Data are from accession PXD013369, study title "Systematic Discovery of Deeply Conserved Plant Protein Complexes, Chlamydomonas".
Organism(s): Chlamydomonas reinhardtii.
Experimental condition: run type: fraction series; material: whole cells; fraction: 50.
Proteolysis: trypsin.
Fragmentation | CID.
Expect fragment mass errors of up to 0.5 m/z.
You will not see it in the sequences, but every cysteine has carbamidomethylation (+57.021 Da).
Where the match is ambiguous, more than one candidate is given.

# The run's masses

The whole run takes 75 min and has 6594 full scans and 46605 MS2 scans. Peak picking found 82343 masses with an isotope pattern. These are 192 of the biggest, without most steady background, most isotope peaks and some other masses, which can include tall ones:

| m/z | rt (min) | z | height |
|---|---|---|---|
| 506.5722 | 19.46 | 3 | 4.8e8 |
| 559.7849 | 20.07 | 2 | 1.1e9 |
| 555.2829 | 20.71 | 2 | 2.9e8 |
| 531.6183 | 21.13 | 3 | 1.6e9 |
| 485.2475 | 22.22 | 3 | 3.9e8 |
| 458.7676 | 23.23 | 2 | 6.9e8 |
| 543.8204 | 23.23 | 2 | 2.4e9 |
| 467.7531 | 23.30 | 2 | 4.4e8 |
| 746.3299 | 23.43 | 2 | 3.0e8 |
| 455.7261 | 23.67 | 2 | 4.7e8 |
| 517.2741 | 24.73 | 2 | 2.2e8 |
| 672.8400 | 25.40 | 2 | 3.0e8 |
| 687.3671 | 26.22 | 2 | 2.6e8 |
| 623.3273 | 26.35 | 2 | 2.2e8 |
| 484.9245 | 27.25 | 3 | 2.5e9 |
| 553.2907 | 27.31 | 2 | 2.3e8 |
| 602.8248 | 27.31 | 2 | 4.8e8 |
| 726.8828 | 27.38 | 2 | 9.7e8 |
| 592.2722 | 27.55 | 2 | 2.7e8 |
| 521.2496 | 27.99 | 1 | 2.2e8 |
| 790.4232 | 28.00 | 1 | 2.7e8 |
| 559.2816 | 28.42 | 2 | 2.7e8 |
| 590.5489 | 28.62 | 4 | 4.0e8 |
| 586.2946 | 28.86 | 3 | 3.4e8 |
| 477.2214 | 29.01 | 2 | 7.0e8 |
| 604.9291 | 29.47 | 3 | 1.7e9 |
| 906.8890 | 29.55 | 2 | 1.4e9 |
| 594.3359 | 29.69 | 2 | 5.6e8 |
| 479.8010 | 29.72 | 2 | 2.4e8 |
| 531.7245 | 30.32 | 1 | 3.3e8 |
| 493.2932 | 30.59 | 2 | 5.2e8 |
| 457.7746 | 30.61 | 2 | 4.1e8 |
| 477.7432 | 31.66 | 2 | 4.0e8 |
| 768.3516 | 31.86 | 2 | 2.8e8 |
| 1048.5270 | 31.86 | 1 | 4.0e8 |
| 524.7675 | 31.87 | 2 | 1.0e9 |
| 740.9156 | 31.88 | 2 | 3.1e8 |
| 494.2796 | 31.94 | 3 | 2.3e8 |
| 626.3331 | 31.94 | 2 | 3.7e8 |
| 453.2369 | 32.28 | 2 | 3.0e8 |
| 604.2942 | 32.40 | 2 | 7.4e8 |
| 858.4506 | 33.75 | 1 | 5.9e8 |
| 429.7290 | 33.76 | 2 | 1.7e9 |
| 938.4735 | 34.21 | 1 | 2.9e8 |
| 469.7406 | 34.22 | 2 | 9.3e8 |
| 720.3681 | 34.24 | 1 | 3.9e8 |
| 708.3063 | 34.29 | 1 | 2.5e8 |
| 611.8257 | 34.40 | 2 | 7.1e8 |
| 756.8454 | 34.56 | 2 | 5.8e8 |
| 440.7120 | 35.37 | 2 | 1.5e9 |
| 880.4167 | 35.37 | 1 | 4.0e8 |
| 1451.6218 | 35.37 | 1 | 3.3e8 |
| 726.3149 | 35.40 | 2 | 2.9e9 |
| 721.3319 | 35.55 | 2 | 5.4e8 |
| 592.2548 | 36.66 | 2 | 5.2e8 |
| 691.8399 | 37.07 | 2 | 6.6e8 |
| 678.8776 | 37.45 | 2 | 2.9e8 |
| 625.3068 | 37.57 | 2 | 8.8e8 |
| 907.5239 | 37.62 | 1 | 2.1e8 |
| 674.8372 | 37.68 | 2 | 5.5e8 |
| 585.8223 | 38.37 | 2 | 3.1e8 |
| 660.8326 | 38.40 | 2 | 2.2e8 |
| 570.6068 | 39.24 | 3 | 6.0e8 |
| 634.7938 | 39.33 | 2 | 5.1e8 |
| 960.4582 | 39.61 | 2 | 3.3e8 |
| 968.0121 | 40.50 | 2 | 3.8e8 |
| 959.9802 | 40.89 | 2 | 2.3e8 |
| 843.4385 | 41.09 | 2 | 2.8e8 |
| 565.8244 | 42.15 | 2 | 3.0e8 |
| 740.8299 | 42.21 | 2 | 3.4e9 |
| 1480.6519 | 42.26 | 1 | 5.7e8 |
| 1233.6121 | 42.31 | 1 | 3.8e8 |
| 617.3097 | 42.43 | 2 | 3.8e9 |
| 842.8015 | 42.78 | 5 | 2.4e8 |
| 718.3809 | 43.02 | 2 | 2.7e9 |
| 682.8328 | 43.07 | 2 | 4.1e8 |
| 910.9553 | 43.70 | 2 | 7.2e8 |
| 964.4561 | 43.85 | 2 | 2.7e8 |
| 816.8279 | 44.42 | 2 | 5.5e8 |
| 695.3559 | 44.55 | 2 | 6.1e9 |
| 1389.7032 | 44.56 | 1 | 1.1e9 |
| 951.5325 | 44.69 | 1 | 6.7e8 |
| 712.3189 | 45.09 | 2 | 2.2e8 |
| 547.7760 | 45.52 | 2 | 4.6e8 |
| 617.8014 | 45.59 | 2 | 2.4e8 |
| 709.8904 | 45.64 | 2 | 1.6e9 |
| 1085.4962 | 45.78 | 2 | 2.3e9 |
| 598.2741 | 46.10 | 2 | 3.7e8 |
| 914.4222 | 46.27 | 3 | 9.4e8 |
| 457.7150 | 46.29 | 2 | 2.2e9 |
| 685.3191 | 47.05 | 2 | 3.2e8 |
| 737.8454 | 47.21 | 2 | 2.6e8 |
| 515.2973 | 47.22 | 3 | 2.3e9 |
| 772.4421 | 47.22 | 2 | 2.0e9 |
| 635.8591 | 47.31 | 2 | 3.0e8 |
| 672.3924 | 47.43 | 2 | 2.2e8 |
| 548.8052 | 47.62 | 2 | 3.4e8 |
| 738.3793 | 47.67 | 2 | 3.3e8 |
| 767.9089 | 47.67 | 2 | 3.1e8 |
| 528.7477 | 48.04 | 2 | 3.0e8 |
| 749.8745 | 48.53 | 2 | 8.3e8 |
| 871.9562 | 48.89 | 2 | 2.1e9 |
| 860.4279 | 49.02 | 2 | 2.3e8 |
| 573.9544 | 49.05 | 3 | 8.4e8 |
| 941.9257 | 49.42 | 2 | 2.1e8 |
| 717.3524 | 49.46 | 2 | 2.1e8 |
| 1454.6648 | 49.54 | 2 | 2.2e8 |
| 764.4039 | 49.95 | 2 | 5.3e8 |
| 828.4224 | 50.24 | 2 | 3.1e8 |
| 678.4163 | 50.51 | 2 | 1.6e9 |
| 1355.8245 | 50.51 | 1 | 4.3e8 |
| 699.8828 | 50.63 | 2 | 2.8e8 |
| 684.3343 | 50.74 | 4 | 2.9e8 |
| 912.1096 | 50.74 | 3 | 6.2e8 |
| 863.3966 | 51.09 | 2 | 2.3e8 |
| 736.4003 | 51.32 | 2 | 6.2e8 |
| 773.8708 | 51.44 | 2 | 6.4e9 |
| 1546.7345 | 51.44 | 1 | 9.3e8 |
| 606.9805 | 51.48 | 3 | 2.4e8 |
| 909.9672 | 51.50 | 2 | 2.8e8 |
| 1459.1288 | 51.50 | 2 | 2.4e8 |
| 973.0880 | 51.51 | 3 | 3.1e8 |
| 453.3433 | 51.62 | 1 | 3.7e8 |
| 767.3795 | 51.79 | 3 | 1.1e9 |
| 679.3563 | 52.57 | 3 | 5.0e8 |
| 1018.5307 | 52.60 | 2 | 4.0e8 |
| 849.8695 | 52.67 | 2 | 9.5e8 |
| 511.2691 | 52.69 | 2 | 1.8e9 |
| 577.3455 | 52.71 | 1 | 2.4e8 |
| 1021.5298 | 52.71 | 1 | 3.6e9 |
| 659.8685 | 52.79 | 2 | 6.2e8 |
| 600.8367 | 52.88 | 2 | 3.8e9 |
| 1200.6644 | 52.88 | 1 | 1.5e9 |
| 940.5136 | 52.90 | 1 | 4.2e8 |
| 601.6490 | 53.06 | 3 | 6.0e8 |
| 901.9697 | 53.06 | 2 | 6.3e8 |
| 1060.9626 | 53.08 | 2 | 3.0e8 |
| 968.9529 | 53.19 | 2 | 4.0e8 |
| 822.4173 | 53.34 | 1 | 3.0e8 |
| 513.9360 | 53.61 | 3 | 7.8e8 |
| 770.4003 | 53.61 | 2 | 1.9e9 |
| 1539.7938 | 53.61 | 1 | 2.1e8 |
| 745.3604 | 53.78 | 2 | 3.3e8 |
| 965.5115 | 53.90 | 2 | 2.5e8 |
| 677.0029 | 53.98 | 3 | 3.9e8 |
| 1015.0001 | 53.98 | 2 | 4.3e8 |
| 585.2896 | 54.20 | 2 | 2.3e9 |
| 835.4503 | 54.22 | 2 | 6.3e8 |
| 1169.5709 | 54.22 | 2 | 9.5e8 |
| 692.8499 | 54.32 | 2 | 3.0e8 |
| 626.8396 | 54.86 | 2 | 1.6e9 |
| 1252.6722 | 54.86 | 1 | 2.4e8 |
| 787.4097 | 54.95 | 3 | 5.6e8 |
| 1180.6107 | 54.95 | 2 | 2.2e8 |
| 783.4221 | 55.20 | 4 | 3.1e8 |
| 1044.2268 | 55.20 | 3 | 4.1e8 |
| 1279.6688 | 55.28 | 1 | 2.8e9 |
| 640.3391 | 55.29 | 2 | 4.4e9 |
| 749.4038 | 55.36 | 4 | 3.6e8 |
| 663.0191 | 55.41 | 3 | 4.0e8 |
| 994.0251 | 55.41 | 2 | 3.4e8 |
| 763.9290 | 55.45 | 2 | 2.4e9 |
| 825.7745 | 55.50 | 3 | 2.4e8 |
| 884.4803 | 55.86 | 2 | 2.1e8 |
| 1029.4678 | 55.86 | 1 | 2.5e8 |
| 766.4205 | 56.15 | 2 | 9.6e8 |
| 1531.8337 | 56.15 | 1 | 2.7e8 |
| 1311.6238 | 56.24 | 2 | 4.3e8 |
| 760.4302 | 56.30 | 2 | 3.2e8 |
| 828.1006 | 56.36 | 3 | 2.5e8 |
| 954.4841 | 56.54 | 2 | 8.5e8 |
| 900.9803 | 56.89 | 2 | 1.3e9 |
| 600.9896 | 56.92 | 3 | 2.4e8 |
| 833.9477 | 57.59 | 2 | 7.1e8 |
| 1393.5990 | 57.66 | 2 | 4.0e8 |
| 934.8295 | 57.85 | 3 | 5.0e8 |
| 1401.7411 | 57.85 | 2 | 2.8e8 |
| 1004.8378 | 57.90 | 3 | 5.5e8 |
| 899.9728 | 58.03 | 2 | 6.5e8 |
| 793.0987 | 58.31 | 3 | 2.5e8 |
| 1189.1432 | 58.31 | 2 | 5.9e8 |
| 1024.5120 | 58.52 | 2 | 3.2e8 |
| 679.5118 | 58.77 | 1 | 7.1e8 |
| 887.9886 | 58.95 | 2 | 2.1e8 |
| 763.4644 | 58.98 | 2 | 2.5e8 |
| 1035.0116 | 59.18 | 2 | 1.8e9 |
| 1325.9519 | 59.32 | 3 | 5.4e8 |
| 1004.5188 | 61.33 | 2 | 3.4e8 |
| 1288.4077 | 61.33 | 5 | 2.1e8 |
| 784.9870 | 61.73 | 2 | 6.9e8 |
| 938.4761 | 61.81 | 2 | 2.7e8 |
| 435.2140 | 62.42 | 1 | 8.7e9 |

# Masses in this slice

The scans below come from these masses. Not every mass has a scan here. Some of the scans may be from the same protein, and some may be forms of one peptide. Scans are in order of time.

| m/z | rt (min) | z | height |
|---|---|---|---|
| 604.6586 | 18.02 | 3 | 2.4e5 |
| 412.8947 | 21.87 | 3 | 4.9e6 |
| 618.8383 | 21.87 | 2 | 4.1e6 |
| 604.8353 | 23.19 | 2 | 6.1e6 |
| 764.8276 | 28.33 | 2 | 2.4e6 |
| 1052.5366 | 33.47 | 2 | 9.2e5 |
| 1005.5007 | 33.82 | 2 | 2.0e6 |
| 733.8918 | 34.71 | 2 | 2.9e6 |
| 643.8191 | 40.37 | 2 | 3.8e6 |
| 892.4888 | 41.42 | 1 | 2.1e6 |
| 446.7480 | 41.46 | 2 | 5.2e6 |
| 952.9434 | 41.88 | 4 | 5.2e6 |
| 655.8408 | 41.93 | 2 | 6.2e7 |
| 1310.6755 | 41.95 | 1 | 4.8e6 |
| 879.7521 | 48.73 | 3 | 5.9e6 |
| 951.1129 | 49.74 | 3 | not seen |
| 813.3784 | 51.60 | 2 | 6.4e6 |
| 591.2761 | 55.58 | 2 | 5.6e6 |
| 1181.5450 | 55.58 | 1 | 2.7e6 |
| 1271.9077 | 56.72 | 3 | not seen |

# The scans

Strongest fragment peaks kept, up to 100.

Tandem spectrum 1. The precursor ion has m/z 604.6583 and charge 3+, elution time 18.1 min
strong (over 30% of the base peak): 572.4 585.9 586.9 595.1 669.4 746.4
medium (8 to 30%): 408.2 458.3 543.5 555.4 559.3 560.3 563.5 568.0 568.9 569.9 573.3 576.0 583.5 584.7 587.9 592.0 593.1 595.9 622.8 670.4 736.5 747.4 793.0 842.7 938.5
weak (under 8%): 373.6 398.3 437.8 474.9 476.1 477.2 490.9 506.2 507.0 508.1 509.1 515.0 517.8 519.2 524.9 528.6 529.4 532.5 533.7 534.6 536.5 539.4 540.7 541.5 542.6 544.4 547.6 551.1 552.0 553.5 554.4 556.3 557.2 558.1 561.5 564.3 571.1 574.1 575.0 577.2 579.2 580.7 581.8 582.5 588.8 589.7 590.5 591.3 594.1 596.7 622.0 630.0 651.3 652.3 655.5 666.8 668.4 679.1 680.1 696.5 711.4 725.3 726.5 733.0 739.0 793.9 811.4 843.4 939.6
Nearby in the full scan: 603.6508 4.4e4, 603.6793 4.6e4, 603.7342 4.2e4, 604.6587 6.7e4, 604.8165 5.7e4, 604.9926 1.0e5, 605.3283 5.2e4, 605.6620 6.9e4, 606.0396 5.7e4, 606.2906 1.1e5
Suggested sequence: KVINVDPTAKPGDNSTR [99%]
From: Cilia- and flagella-associated protein 299 (CHLRE_11g482200v5, A0A2K3D8T3)
Fragment matches: y4 at 477.2, y11 2+ at 572.4, b6 at 669.4, b6 isotope at 670.4, y14 2+ at 736.5, y7 at 746.4, y7 isotope at 747.4, y15 2+ at 793.0, y16 2+ at 842.7, b9 at 938.5, b9 isotope at 939.6

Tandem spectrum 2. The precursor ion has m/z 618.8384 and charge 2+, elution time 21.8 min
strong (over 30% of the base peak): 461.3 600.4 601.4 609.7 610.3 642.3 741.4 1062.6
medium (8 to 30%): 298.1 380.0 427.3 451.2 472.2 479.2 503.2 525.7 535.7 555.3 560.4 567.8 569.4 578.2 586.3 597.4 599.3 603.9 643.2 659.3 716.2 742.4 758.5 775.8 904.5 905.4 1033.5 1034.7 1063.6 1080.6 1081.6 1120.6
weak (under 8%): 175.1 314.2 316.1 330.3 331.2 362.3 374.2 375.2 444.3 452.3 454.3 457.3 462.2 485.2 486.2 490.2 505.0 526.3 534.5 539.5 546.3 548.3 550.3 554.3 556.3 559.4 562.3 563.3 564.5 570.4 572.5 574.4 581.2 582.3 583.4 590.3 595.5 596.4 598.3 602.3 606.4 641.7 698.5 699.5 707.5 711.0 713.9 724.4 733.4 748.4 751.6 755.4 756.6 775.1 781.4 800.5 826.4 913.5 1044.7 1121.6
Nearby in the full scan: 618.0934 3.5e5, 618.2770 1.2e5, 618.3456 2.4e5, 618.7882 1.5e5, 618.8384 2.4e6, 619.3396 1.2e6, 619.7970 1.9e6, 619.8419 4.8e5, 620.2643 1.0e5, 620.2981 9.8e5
Suggested sequence: VSEYVSQLRR [99%]
From: Ferritin (Fer1, Q8LRU1)
Fragment matches: y1 at 175.1, b3-H2O at 298.1, y2-NH3 at 314.2, b3 at 316.1, y2 at 331.2, y6 2+ at 380.0, y3-NH3 at 427.3, y3 at 444.3, a4 at 451.2, y7 2+ or b4-H2O at 461.3, b4 at 479.2, y4-NH3 at 555.3, y4-NH3 isotope at 556.3, b5-H2O or y9-H2O 2+ at 560.4, y9 2+ at 569.4, y4 at 572.5, b5 at 578.2, parent-H2O 2+ at 609.7, y5 at 659.3, y6-NH3 at 741.4, y6-NH3 isotope at 742.4, y6 at 758.5, y7-NH3 at 904.5, y7-NH3 isotope at 905.4, y8-NH3 at 1033.5, y8-NH3 isotope at 1034.7, b9-H2O at 1044.7, b9 at 1062.6, b9 isotope at 1063.6, y9-NH3 at 1120.6, y9-NH3 isotope at 1121.6

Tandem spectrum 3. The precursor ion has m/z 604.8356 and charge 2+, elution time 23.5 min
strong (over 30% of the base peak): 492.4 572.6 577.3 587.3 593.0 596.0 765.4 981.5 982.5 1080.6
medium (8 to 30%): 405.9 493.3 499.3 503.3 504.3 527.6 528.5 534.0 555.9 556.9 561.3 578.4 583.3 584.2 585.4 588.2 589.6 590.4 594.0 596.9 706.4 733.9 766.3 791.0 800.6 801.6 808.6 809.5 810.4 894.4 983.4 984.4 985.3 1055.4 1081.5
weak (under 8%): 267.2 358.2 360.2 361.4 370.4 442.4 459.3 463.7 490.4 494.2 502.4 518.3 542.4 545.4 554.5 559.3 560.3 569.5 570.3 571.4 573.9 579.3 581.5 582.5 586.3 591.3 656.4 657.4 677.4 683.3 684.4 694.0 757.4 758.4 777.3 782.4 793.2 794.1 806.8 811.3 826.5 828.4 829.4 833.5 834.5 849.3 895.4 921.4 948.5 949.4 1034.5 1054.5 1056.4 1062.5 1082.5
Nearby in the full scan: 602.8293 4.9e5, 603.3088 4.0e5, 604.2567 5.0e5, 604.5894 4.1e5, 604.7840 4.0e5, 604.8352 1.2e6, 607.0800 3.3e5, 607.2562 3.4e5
Suggested sequence: KVSEYVSQLR [99%]
From: Ferritin (Fer1, Q8LRU1)
Fragment matches: y4 at 503.3, y4 isotope at 504.3, parent-H2O 2+ at 596.0, b6 at 706.4, y6 at 765.4, y6 isotope at 766.3, y7 at 894.4, y7 isotope at 895.4, b8 at 921.4, y8 at 981.5, y8 isotope at 982.5, b9 at 1034.5, y9-H2O at 1062.5, y9 at 1080.6, y9 isotope at 1081.5

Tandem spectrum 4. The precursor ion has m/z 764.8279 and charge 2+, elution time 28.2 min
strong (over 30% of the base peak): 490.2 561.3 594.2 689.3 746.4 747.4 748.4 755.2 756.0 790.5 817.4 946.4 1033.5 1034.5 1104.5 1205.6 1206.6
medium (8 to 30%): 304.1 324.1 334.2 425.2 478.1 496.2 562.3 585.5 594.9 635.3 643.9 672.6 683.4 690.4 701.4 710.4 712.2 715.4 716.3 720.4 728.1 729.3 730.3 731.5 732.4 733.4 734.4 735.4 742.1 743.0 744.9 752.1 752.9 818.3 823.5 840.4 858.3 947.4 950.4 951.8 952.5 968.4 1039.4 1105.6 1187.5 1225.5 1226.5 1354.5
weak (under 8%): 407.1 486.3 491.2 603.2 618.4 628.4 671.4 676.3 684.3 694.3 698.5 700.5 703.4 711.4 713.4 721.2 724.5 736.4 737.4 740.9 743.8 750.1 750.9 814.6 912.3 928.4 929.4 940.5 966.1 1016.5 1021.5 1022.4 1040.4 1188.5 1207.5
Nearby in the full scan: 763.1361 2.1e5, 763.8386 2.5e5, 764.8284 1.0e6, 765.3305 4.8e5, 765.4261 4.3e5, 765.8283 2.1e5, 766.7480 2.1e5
Suggested sequence: YCTASEQQAWER [99%]
From: Autolysin (P31178)
Fragment matches: y2 at 304.1, b2 at 324.1, b3-H2O at 407.1, b3 at 425.2, b4-H2O at 478.1, y3 at 490.2, y3 isotope at 491.2, b4 at 496.2, y4 at 561.3, y4 isotope at 562.3, y10 2+ at 603.2, y5-H2O at 671.4, y11 2+ at 683.4, y5 at 689.3, y5 isotope at 690.4, b6-H2O at 694.3, b6 at 712.2, b6 isotope at 713.4, parent-H2O 2+ at 756.0, y6 at 817.4, y6 isotope at 818.3, b7 at 840.4, y7-H2O at 928.4, a8 at 940.5, y7 at 946.4, y7 isotope at 947.4, b8-H2O at 950.4, b8 at 968.4, y8-NH3 at 1016.5, b9-H2O at 1021.5, b9-NH3 at 1022.4, y8 at 1033.5, y8 isotope at 1034.5, b9 at 1039.4, b9 isotope at 1040.4, y9 at 1104.5, y9 isotope at 1105.6, y10-H2O at 1187.5, y10 at 1205.6, y10 isotope at 1206.6, b10 at 1225.5, b10 isotope at 1226.5, b11 at 1354.5

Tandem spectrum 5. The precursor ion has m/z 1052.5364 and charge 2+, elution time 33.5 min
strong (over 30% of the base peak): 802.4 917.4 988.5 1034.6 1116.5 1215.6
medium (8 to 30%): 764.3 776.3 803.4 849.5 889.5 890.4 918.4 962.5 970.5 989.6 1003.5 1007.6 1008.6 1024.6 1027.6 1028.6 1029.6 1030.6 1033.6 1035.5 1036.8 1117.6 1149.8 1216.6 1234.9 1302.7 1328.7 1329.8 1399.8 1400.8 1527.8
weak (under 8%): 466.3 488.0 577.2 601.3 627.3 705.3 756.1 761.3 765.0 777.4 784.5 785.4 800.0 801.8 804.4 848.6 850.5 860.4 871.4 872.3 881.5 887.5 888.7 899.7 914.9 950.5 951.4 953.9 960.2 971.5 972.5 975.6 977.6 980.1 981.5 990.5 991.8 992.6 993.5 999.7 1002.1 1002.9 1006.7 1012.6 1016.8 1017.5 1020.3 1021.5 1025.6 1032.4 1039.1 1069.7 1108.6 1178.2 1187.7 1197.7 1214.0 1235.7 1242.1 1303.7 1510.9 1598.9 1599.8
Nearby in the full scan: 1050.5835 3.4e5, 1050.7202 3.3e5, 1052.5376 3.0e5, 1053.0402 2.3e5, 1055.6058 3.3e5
Suggested sequence: AAEAYAQAIVAQDPNSATGKK [99%]
From: Autolysin (P31178)
Fragment matches: b6 at 577.2, y15 2+ at 764.3, b8 at 776.3, b8 isotope at 777.4, y8-H2O at 784.5, y16 2+ at 800.0, y8 at 802.4, y8 isotope at 803.4, b9-H2O at 871.4, y17 2+ at 881.5, b9 at 889.5, b9 isotope at 890.4, y9 at 917.4, y9 isotope at 918.4, b10-H2O at 970.5, b10 at 988.5, b10 isotope at 989.6, y10-H2O at 1027.6, y10-NH3 at 1028.6, y10-NH3 isotope at 1029.6, y11 at 1116.5, y11 isotope at 1117.6, b12 at 1187.7, y12-H2O at 1197.7, y12 at 1215.6, y12 isotope at 1216.6, b13 at 1302.7, b13 isotope at 1303.7, y13 at 1328.7, y13 isotope at 1329.8, y14 at 1399.8, y14 isotope at 1400.8, y15-NH3 at 1510.9, y15 at 1527.8, y16 at 1598.9, y16 isotope at 1599.8

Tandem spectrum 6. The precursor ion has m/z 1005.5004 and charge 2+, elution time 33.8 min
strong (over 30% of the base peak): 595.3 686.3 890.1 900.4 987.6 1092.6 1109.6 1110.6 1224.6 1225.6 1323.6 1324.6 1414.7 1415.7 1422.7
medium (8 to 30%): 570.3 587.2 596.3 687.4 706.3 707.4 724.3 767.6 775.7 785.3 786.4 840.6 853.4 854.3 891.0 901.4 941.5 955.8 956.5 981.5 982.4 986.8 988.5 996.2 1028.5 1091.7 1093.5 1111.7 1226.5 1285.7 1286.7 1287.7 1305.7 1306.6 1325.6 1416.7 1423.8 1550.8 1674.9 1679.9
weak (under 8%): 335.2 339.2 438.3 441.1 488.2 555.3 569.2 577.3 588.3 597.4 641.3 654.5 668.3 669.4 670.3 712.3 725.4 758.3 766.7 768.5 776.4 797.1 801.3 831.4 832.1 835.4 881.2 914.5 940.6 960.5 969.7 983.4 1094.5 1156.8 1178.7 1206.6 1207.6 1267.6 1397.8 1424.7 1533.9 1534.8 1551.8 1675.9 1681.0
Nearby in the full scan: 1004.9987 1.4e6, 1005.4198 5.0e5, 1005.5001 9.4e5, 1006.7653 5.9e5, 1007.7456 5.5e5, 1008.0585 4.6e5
Suggested sequence: unassigned

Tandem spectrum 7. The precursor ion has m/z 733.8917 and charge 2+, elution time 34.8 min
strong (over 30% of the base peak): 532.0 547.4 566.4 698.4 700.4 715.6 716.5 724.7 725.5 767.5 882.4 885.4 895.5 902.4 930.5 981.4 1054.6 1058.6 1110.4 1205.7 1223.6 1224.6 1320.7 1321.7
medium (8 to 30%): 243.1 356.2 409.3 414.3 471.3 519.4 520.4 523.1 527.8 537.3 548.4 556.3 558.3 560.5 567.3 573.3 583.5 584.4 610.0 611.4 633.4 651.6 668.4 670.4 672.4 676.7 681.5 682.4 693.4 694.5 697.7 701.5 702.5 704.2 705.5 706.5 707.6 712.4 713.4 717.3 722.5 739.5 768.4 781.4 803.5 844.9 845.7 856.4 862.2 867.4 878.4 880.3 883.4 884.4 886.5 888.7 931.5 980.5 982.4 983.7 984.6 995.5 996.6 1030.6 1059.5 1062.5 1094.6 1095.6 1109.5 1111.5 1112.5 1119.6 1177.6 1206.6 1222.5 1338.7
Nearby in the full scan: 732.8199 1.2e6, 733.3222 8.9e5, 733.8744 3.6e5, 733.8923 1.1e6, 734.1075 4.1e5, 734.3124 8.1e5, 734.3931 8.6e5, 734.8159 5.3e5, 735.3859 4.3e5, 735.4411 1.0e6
Suggested sequence: RVGQGLGVYQFDK [99%]
From: Ferritin (Fer1, Q8LRU1)
Fragment matches: y3 at 409.3, y4 at 537.3, b6 at 611.4, b7 at 668.4, y5 at 700.4, y5 isotope at 701.5, parent-H2O 2+ at 724.7, b8 at 767.5, b8 isotope at 768.4, y7 at 856.4, b9 at 930.5, b9 isotope at 931.5, b10 at 1058.6, b10 isotope at 1059.5, b11 at 1205.7, b11 isotope at 1206.6, b12 at 1320.7, b12 isotope at 1321.7

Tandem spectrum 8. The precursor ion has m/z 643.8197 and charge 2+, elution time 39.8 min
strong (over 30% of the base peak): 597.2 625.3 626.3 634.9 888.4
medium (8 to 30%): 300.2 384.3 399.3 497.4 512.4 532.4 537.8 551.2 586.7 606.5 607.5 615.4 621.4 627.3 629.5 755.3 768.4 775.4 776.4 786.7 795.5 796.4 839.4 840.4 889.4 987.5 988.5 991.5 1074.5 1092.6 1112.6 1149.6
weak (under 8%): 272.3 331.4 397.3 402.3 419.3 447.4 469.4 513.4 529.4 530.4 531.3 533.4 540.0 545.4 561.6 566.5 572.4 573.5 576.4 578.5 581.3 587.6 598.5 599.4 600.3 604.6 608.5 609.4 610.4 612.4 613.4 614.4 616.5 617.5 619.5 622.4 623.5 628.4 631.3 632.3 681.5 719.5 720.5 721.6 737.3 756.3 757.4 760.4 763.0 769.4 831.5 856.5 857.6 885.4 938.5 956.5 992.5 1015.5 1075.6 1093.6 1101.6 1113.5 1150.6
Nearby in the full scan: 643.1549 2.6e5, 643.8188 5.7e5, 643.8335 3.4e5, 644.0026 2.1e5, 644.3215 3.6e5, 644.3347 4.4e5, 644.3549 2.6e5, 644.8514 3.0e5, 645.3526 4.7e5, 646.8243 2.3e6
Suggested sequence: HGTCALDLFPR [99%]
From: Uncharacterized protein (CHLRE_06g306550v5, A0A2K3DRE4)
Fragment matches: y2 at 272.3, y3-NH3 at 402.3, y3 at 419.3, y4 at 532.4, y4 isotope at 533.4, parent-H2O 2+ at 634.9, b7-H2O at 737.3, b7 at 755.3, b7 isotope at 756.3, y6 at 760.4, y7 at 831.5, a9 at 987.5, y8 at 991.5, y8 isotope at 992.5, b9 at 1015.5, y9-H2O at 1074.5, y9 at 1092.6, y9 isotope at 1093.6, b10 at 1112.6, b10 isotope at 1113.5, y10 at 1149.6, y10 isotope at 1150.6

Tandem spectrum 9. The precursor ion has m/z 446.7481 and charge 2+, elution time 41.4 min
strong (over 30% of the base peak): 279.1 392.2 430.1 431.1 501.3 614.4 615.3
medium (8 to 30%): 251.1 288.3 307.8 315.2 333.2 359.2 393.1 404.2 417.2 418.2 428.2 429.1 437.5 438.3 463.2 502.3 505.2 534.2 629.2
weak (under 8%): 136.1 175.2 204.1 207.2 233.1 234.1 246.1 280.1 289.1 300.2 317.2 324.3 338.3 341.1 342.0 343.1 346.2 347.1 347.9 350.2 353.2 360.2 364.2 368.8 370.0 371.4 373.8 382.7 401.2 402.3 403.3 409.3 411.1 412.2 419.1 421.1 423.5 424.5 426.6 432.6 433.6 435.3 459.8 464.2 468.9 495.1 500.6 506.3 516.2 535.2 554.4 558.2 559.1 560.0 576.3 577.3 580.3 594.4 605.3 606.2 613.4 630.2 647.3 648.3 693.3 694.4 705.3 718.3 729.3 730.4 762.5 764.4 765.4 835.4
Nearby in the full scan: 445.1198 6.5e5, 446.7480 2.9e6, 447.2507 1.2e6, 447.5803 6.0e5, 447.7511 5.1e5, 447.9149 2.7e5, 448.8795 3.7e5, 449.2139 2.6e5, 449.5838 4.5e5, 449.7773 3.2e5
Suggested sequence: YDIAAALR [99%]
From: Uncharacterized protein (CHLRE_06g306550v5, A0A2K3DRE4)
Fragment matches: a2 at 251.1, b2 at 279.1, y2 at 288.3, y6 2+ at 307.8, y3 at 359.2, y3 isotope at 360.2, a3 at 364.2, b3 at 392.2, b3 isotope at 393.1, y4 at 430.1, parent-H2O 2+ at 437.5, b4 at 463.2, b4 isotope at 464.2, y5 at 501.3, y5 isotope at 502.3, b5-H2O at 516.2, b5 at 534.2, b5 isotope at 535.2, b6 at 605.3, b6 isotope at 606.2, y6 at 614.4, y6 isotope at 615.3, b7 at 718.3, y7 at 729.3, y7 isotope at 730.4

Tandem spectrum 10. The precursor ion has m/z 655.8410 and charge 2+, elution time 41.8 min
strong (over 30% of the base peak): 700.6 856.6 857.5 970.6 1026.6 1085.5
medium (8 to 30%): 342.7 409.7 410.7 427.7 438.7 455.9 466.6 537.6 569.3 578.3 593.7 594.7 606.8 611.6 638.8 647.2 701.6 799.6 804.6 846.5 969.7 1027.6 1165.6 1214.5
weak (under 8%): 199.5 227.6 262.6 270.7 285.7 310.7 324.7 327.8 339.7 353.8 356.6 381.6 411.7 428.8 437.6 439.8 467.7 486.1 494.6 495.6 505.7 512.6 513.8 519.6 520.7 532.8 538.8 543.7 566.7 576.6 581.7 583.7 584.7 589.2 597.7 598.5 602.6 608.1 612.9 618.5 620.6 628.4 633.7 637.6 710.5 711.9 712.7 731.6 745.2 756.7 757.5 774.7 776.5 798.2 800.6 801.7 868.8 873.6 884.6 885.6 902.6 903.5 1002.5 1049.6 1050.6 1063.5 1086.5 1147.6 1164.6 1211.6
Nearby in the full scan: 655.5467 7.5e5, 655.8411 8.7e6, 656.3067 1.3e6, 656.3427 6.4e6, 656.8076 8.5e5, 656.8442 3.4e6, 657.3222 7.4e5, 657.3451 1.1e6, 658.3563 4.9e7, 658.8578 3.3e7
Against scan 7, this peptide measures about 156.10 Da lighter. Recurring here: scan 7's y3, y4, y5 and y7. Shifted by that mass: that scan's b7 to 512.6 (b6 here), b8 to 611.6 (b7 here), b9 to 774.7 (b8 here), b10 to 902.6 (b9 here).
Suggested sequence: VGQGLGVYQFDK [99%]
From: Ferritin (Fer1, Q8LRU1)
Fragment matches: y3 at 409.7, b6 at 512.6, y4 at 537.6, y4 isotope at 538.8, y10 2+ at 578.3, b7-H2O at 593.7, b7 at 611.6, parent-H2O 2+ at 647.2, y5 at 700.6, y5 isotope at 701.6, b8-H2O at 756.7, b8 at 774.7, y6 at 799.6, y6 isotope at 800.6, y7 at 856.6, y7 isotope at 857.5, b9-H2O at 884.6, b9-NH3 at 885.6, b9 at 902.6, y8 at 969.7, y9 at 1026.6, y9 isotope at 1027.6

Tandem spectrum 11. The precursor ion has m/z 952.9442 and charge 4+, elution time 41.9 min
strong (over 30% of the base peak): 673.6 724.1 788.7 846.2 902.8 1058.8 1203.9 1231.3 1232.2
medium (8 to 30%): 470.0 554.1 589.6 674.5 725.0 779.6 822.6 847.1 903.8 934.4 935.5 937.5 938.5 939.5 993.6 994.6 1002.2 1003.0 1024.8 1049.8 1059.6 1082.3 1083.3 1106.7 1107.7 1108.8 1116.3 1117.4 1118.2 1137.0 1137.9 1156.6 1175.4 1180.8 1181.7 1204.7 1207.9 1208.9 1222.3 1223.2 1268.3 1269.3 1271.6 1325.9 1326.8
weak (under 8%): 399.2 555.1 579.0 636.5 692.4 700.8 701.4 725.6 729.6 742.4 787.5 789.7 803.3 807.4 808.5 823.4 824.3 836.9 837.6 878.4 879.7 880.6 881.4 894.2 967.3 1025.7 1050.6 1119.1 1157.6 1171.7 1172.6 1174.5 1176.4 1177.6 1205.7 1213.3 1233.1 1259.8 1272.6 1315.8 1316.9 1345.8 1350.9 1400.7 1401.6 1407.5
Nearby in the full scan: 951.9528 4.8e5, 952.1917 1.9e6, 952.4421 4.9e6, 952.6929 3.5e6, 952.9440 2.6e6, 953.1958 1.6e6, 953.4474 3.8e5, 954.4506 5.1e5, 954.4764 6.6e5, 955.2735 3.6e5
Suggested sequence: no reliable match

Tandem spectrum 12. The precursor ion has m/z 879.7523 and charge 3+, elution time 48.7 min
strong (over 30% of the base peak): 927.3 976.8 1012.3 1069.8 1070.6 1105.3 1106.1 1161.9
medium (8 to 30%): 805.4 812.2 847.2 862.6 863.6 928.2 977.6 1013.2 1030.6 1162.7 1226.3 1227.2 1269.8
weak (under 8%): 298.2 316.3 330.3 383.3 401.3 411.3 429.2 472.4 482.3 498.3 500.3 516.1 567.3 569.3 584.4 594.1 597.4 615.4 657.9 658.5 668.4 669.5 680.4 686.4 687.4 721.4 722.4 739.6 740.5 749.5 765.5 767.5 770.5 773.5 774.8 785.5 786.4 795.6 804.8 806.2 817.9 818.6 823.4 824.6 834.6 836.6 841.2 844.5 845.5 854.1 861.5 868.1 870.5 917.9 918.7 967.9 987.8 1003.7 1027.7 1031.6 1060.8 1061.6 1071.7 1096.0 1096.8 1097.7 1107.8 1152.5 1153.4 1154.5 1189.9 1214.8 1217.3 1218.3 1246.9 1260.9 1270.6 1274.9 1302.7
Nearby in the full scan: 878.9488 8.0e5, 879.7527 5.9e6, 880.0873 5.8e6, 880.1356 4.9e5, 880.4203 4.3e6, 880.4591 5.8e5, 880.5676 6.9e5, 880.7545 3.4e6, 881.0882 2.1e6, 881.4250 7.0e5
Suggested sequence: VSELADAVEDMYGARPVIHCYNK [99%]
From: Uncharacterized protein (CHLRE_06g306550v5, A0A2K3DRE4)
Fragment matches: b4-H2O at 411.3, b4 at 429.2, b5 at 500.3, y4 at 584.4, b6 at 615.4, y11 2+ at 657.9, b7 at 686.4, b7 isotope at 687.4, y5 at 721.4, y5 isotope at 722.4, y12 2+ at 739.6, b8 at 785.5, b8 isotope at 786.4, y22 3+ at 847.2, y14 2+ at 862.6, y15 2+ at 927.3, y16 2+ at 976.8, y17 2+ at 1012.3, y8 at 1030.6, y8 isotope at 1031.6, y18 2+ at 1069.8, y19 2+ at 1105.3, y20 2+ at 1161.9, y21 2+ at 1226.3, y22 2+ at 1269.8

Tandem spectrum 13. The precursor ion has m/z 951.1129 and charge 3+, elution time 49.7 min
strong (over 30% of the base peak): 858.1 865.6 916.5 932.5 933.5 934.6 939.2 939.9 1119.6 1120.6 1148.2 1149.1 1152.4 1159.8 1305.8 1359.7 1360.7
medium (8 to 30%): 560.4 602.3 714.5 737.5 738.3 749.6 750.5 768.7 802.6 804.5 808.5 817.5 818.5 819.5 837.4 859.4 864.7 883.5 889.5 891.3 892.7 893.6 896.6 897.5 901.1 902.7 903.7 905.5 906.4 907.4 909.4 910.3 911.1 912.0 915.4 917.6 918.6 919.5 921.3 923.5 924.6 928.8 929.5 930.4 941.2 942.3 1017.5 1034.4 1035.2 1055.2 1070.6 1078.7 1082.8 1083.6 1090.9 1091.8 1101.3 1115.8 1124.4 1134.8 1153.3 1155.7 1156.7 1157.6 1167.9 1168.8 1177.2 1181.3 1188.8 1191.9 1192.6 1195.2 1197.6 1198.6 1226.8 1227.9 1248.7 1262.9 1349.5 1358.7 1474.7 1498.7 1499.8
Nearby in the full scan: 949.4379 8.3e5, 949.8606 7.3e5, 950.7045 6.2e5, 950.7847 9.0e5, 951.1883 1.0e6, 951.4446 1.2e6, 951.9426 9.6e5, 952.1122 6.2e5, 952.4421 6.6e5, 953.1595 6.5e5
Suggested sequence: QLSEVWMCVDKDLKPFTCDSHQK [99%]
From: Uncharacterized protein (CHLRE_06g306550v5, A0A2K3DRE4)
Fragment matches: y12 2+ at 738.3, y13 2+ at 802.6, b14-H2O 2+ at 858.1, y15 2+ at 909.4, b15 2+ at 915.4, b8 at 1034.4, b8 isotope at 1035.2, y17 2+ at 1055.2, y9 or b18 2+ at 1119.6, y18 2+ at 1148.2, b19 2+ at 1177.2, y19 2+ at 1197.6, b10 at 1248.7, y21 2+ at 1305.8

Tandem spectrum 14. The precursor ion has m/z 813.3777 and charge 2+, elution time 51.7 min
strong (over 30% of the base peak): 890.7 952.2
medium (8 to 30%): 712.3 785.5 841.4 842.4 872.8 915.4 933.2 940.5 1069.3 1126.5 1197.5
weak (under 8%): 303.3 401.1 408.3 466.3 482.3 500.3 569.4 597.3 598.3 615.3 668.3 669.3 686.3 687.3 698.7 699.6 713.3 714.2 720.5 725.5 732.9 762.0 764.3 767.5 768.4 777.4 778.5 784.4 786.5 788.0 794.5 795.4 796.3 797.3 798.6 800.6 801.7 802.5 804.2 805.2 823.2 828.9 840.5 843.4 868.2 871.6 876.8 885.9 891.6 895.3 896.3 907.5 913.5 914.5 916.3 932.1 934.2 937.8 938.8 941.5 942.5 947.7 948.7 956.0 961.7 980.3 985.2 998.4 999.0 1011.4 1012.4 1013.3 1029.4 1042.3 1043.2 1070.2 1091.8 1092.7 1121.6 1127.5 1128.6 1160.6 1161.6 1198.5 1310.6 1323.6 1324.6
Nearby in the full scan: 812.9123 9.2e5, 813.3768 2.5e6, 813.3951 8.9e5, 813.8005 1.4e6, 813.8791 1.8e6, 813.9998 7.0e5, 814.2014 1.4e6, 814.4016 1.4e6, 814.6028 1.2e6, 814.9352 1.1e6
Relative to scan 12, the neutral mass is about 1011.49 Da lighter. The peaks in common include that scan's b5, b6, b7 and b8.
Suggested sequence: VSELADAVEDMYGAR [99%]
From: Uncharacterized protein (CHLRE_06g306550v5, A0A2K3DRE4)
Fragment matches: y3 at 303.3, y4 at 466.3, b5-H2O at 482.3, b5 at 500.3, b6 at 615.3, b7-H2O at 668.3, b7 at 686.3, b7 isotope at 687.3, y6 at 712.3, b8-H2O at 767.5, b8-H2O isotope at 768.4, b8 at 785.5, b8 isotope at 786.5, y7 at 841.4, y7 isotope at 842.4, b9 at 914.5, y8 at 940.5, y8 isotope at 941.5, b10 at 1029.4, y10 at 1126.5, y10 isotope at 1127.5, b11 at 1160.6, b11 isotope at 1161.6, y11 at 1197.5, y11 isotope at 1198.5, y12 at 1310.6, b12 at 1323.6, b12 isotope at 1324.6

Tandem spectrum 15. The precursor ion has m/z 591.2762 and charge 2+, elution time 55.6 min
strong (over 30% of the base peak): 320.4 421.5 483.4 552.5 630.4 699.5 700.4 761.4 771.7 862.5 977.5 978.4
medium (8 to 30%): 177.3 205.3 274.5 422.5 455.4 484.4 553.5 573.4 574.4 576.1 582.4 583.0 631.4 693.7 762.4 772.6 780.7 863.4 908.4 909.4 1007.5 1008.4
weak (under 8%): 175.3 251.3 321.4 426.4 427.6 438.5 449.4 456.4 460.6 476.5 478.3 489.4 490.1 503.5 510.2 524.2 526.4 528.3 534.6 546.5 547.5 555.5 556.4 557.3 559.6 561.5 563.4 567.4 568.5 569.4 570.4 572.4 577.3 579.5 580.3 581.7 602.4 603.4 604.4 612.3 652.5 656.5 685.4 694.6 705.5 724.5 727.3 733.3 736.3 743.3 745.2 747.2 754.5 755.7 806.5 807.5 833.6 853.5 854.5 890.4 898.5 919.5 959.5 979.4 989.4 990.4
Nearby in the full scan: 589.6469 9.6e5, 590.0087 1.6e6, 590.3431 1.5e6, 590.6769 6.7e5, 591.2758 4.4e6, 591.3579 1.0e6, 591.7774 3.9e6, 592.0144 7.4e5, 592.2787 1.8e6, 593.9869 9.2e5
Suggested sequence: GFDYFMFVR [99%]
From: Uncharacterized protein (CHLRE_06g306550v5, A0A2K3DRE4)
Fragment matches: y1 at 175.3, a2 at 177.3, b2 at 205.3, y2 at 274.5, b3 at 320.4, y3 at 421.5, y3 isotope at 422.5, b4 at 483.4, b4 isotope at 484.4, y4 at 552.5, y4 isotope at 553.5, parent-H2O 2+ at 582.4, b5-H2O at 612.3, b5 at 630.4, b5 isotope at 631.4, y5 at 699.5, y5 isotope at 700.4, b6 at 761.4, b6 isotope at 762.4, y6 at 862.5, y6 isotope at 863.4, b7 at 908.4, b7 isotope at 909.4, y7 at 977.5, y7 isotope at 978.4, b8 at 1007.5, b8 isotope at 1008.4

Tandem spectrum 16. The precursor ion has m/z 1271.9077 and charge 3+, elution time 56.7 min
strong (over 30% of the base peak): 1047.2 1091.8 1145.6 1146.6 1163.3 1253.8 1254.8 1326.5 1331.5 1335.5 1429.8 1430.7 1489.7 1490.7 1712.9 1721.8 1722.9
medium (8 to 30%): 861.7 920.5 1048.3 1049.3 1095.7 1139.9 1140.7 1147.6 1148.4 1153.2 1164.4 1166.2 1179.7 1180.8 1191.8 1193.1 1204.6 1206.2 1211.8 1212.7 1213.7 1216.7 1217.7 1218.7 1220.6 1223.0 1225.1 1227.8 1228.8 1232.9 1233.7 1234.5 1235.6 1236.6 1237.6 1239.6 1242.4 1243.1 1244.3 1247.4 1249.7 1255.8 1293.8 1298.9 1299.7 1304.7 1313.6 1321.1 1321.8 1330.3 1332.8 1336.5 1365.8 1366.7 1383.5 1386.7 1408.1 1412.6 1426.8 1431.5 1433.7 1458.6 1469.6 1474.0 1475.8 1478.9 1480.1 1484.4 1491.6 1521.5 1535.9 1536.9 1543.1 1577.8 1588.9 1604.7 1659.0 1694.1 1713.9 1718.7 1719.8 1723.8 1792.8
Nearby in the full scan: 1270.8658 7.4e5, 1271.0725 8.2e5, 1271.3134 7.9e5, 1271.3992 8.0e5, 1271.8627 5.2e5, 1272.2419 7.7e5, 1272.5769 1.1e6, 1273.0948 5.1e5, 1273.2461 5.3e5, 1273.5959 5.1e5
Suggested sequence: LEDAGPFHFTIHGLWPNYNDGTWPQFCDTSYK [99%]
From: Uncharacterized protein (CHLRE_06g306550v5, A0A2K3DRE4)
Fragment matches: y7 at 920.5, y17 2+ at 1047.2, y9 at 1145.6, y9 isotope at 1146.6, b20 2+ at 1163.3, b21 2+ at 1191.8, y20 2+ at 1225.1, b11 at 1228.8, b22 2+ at 1242.4, y21 2+ at 1293.8, y10 at 1331.5, b23 2+ at 1335.5, b12 at 1365.8, b12 isotope at 1366.7, y12 at 1489.7, y12 isotope at 1490.7, b26 2+ at 1521.5, b14 at 1535.9, b14 isotope at 1536.9, y25 2+ at 1543.1, y13 at 1604.7, b28 2+ at 1659.0, y14 at 1718.7, y14 isotope at 1719.8, b15 at 1721.8, b15 isotope at 1722.9

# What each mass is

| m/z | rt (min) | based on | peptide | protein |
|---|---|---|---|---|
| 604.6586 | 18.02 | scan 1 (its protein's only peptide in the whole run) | KVINVDPTAKPGDNSTR | Cilia- and flagella-associated protein 299 (A0A2K3D8T3) (rests on one peptide) |
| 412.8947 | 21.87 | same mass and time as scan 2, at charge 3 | VSEYVSQLRR | Fer1 |
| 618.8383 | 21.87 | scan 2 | VSEYVSQLRR | Fer1 |
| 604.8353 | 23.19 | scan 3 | KVSEYVSQLR | Fer1 |
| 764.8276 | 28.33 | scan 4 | YCTASEQQAWER | Autolysin (P31178) |
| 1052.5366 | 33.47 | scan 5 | AAEAYAQAIVAQDPNSATGKK | Autolysin (P31178) |
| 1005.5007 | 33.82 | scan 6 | unknown | - |
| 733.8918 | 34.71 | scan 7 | RVGQGLGVYQFDK | Fer1 |
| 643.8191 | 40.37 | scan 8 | HGTCALDLFPR | Uncharacterized protein (A0A2K3DRE4) |
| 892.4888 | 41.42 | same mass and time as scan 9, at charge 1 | YDIAAALR | Uncharacterized protein (A0A2K3DRE4) |
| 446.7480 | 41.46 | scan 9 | YDIAAALR | Uncharacterized protein (A0A2K3DRE4) |
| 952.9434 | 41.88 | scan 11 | unknown | - |
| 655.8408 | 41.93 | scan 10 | VGQGLGVYQFDK | Fer1 |
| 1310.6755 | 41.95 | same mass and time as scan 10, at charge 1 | VGQGLGVYQFDK | Fer1 |
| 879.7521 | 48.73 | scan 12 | VSELADAVEDMYGARPVIHCYNK | Uncharacterized protein (A0A2K3DRE4) |
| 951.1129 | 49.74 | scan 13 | QLSEVWMCVDKDLKPFTCDSHQK | Uncharacterized protein (A0A2K3DRE4) |
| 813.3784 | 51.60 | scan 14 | VSELADAVEDMYGAR | Uncharacterized protein (A0A2K3DRE4) |
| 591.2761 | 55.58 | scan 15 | GFDYFMFVR | Uncharacterized protein (A0A2K3DRE4) |
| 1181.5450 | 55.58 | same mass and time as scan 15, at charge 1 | GFDYFMFVR | Uncharacterized protein (A0A2K3DRE4) |
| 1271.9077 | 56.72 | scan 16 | LEDAGPFHFTIHGLWPNYNDGTWPQFCDTSYK | Uncharacterized protein (A0A2K3DRE4) |

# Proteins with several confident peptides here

- Scans 2, 3, 7 and 10: 4 peptides of Ferritin (Fer1, Q8LRU1). These scans cover residues 215-237 of its 249 residues.
- Scans 4 and 5: 2 peptides of Autolysin (P31178). These scans cover residues 308-340 of its 638 residues.
- Scans 8, 9, 12, 13, 14, 15 and 16: 7 peptides of Uncharacterized protein (CHLRE_06g306550v5, A0A2K3DRE4). These scans cover residues 7-15, 30-61, 96-106, 121-128 and 142-187 of its 897 residues.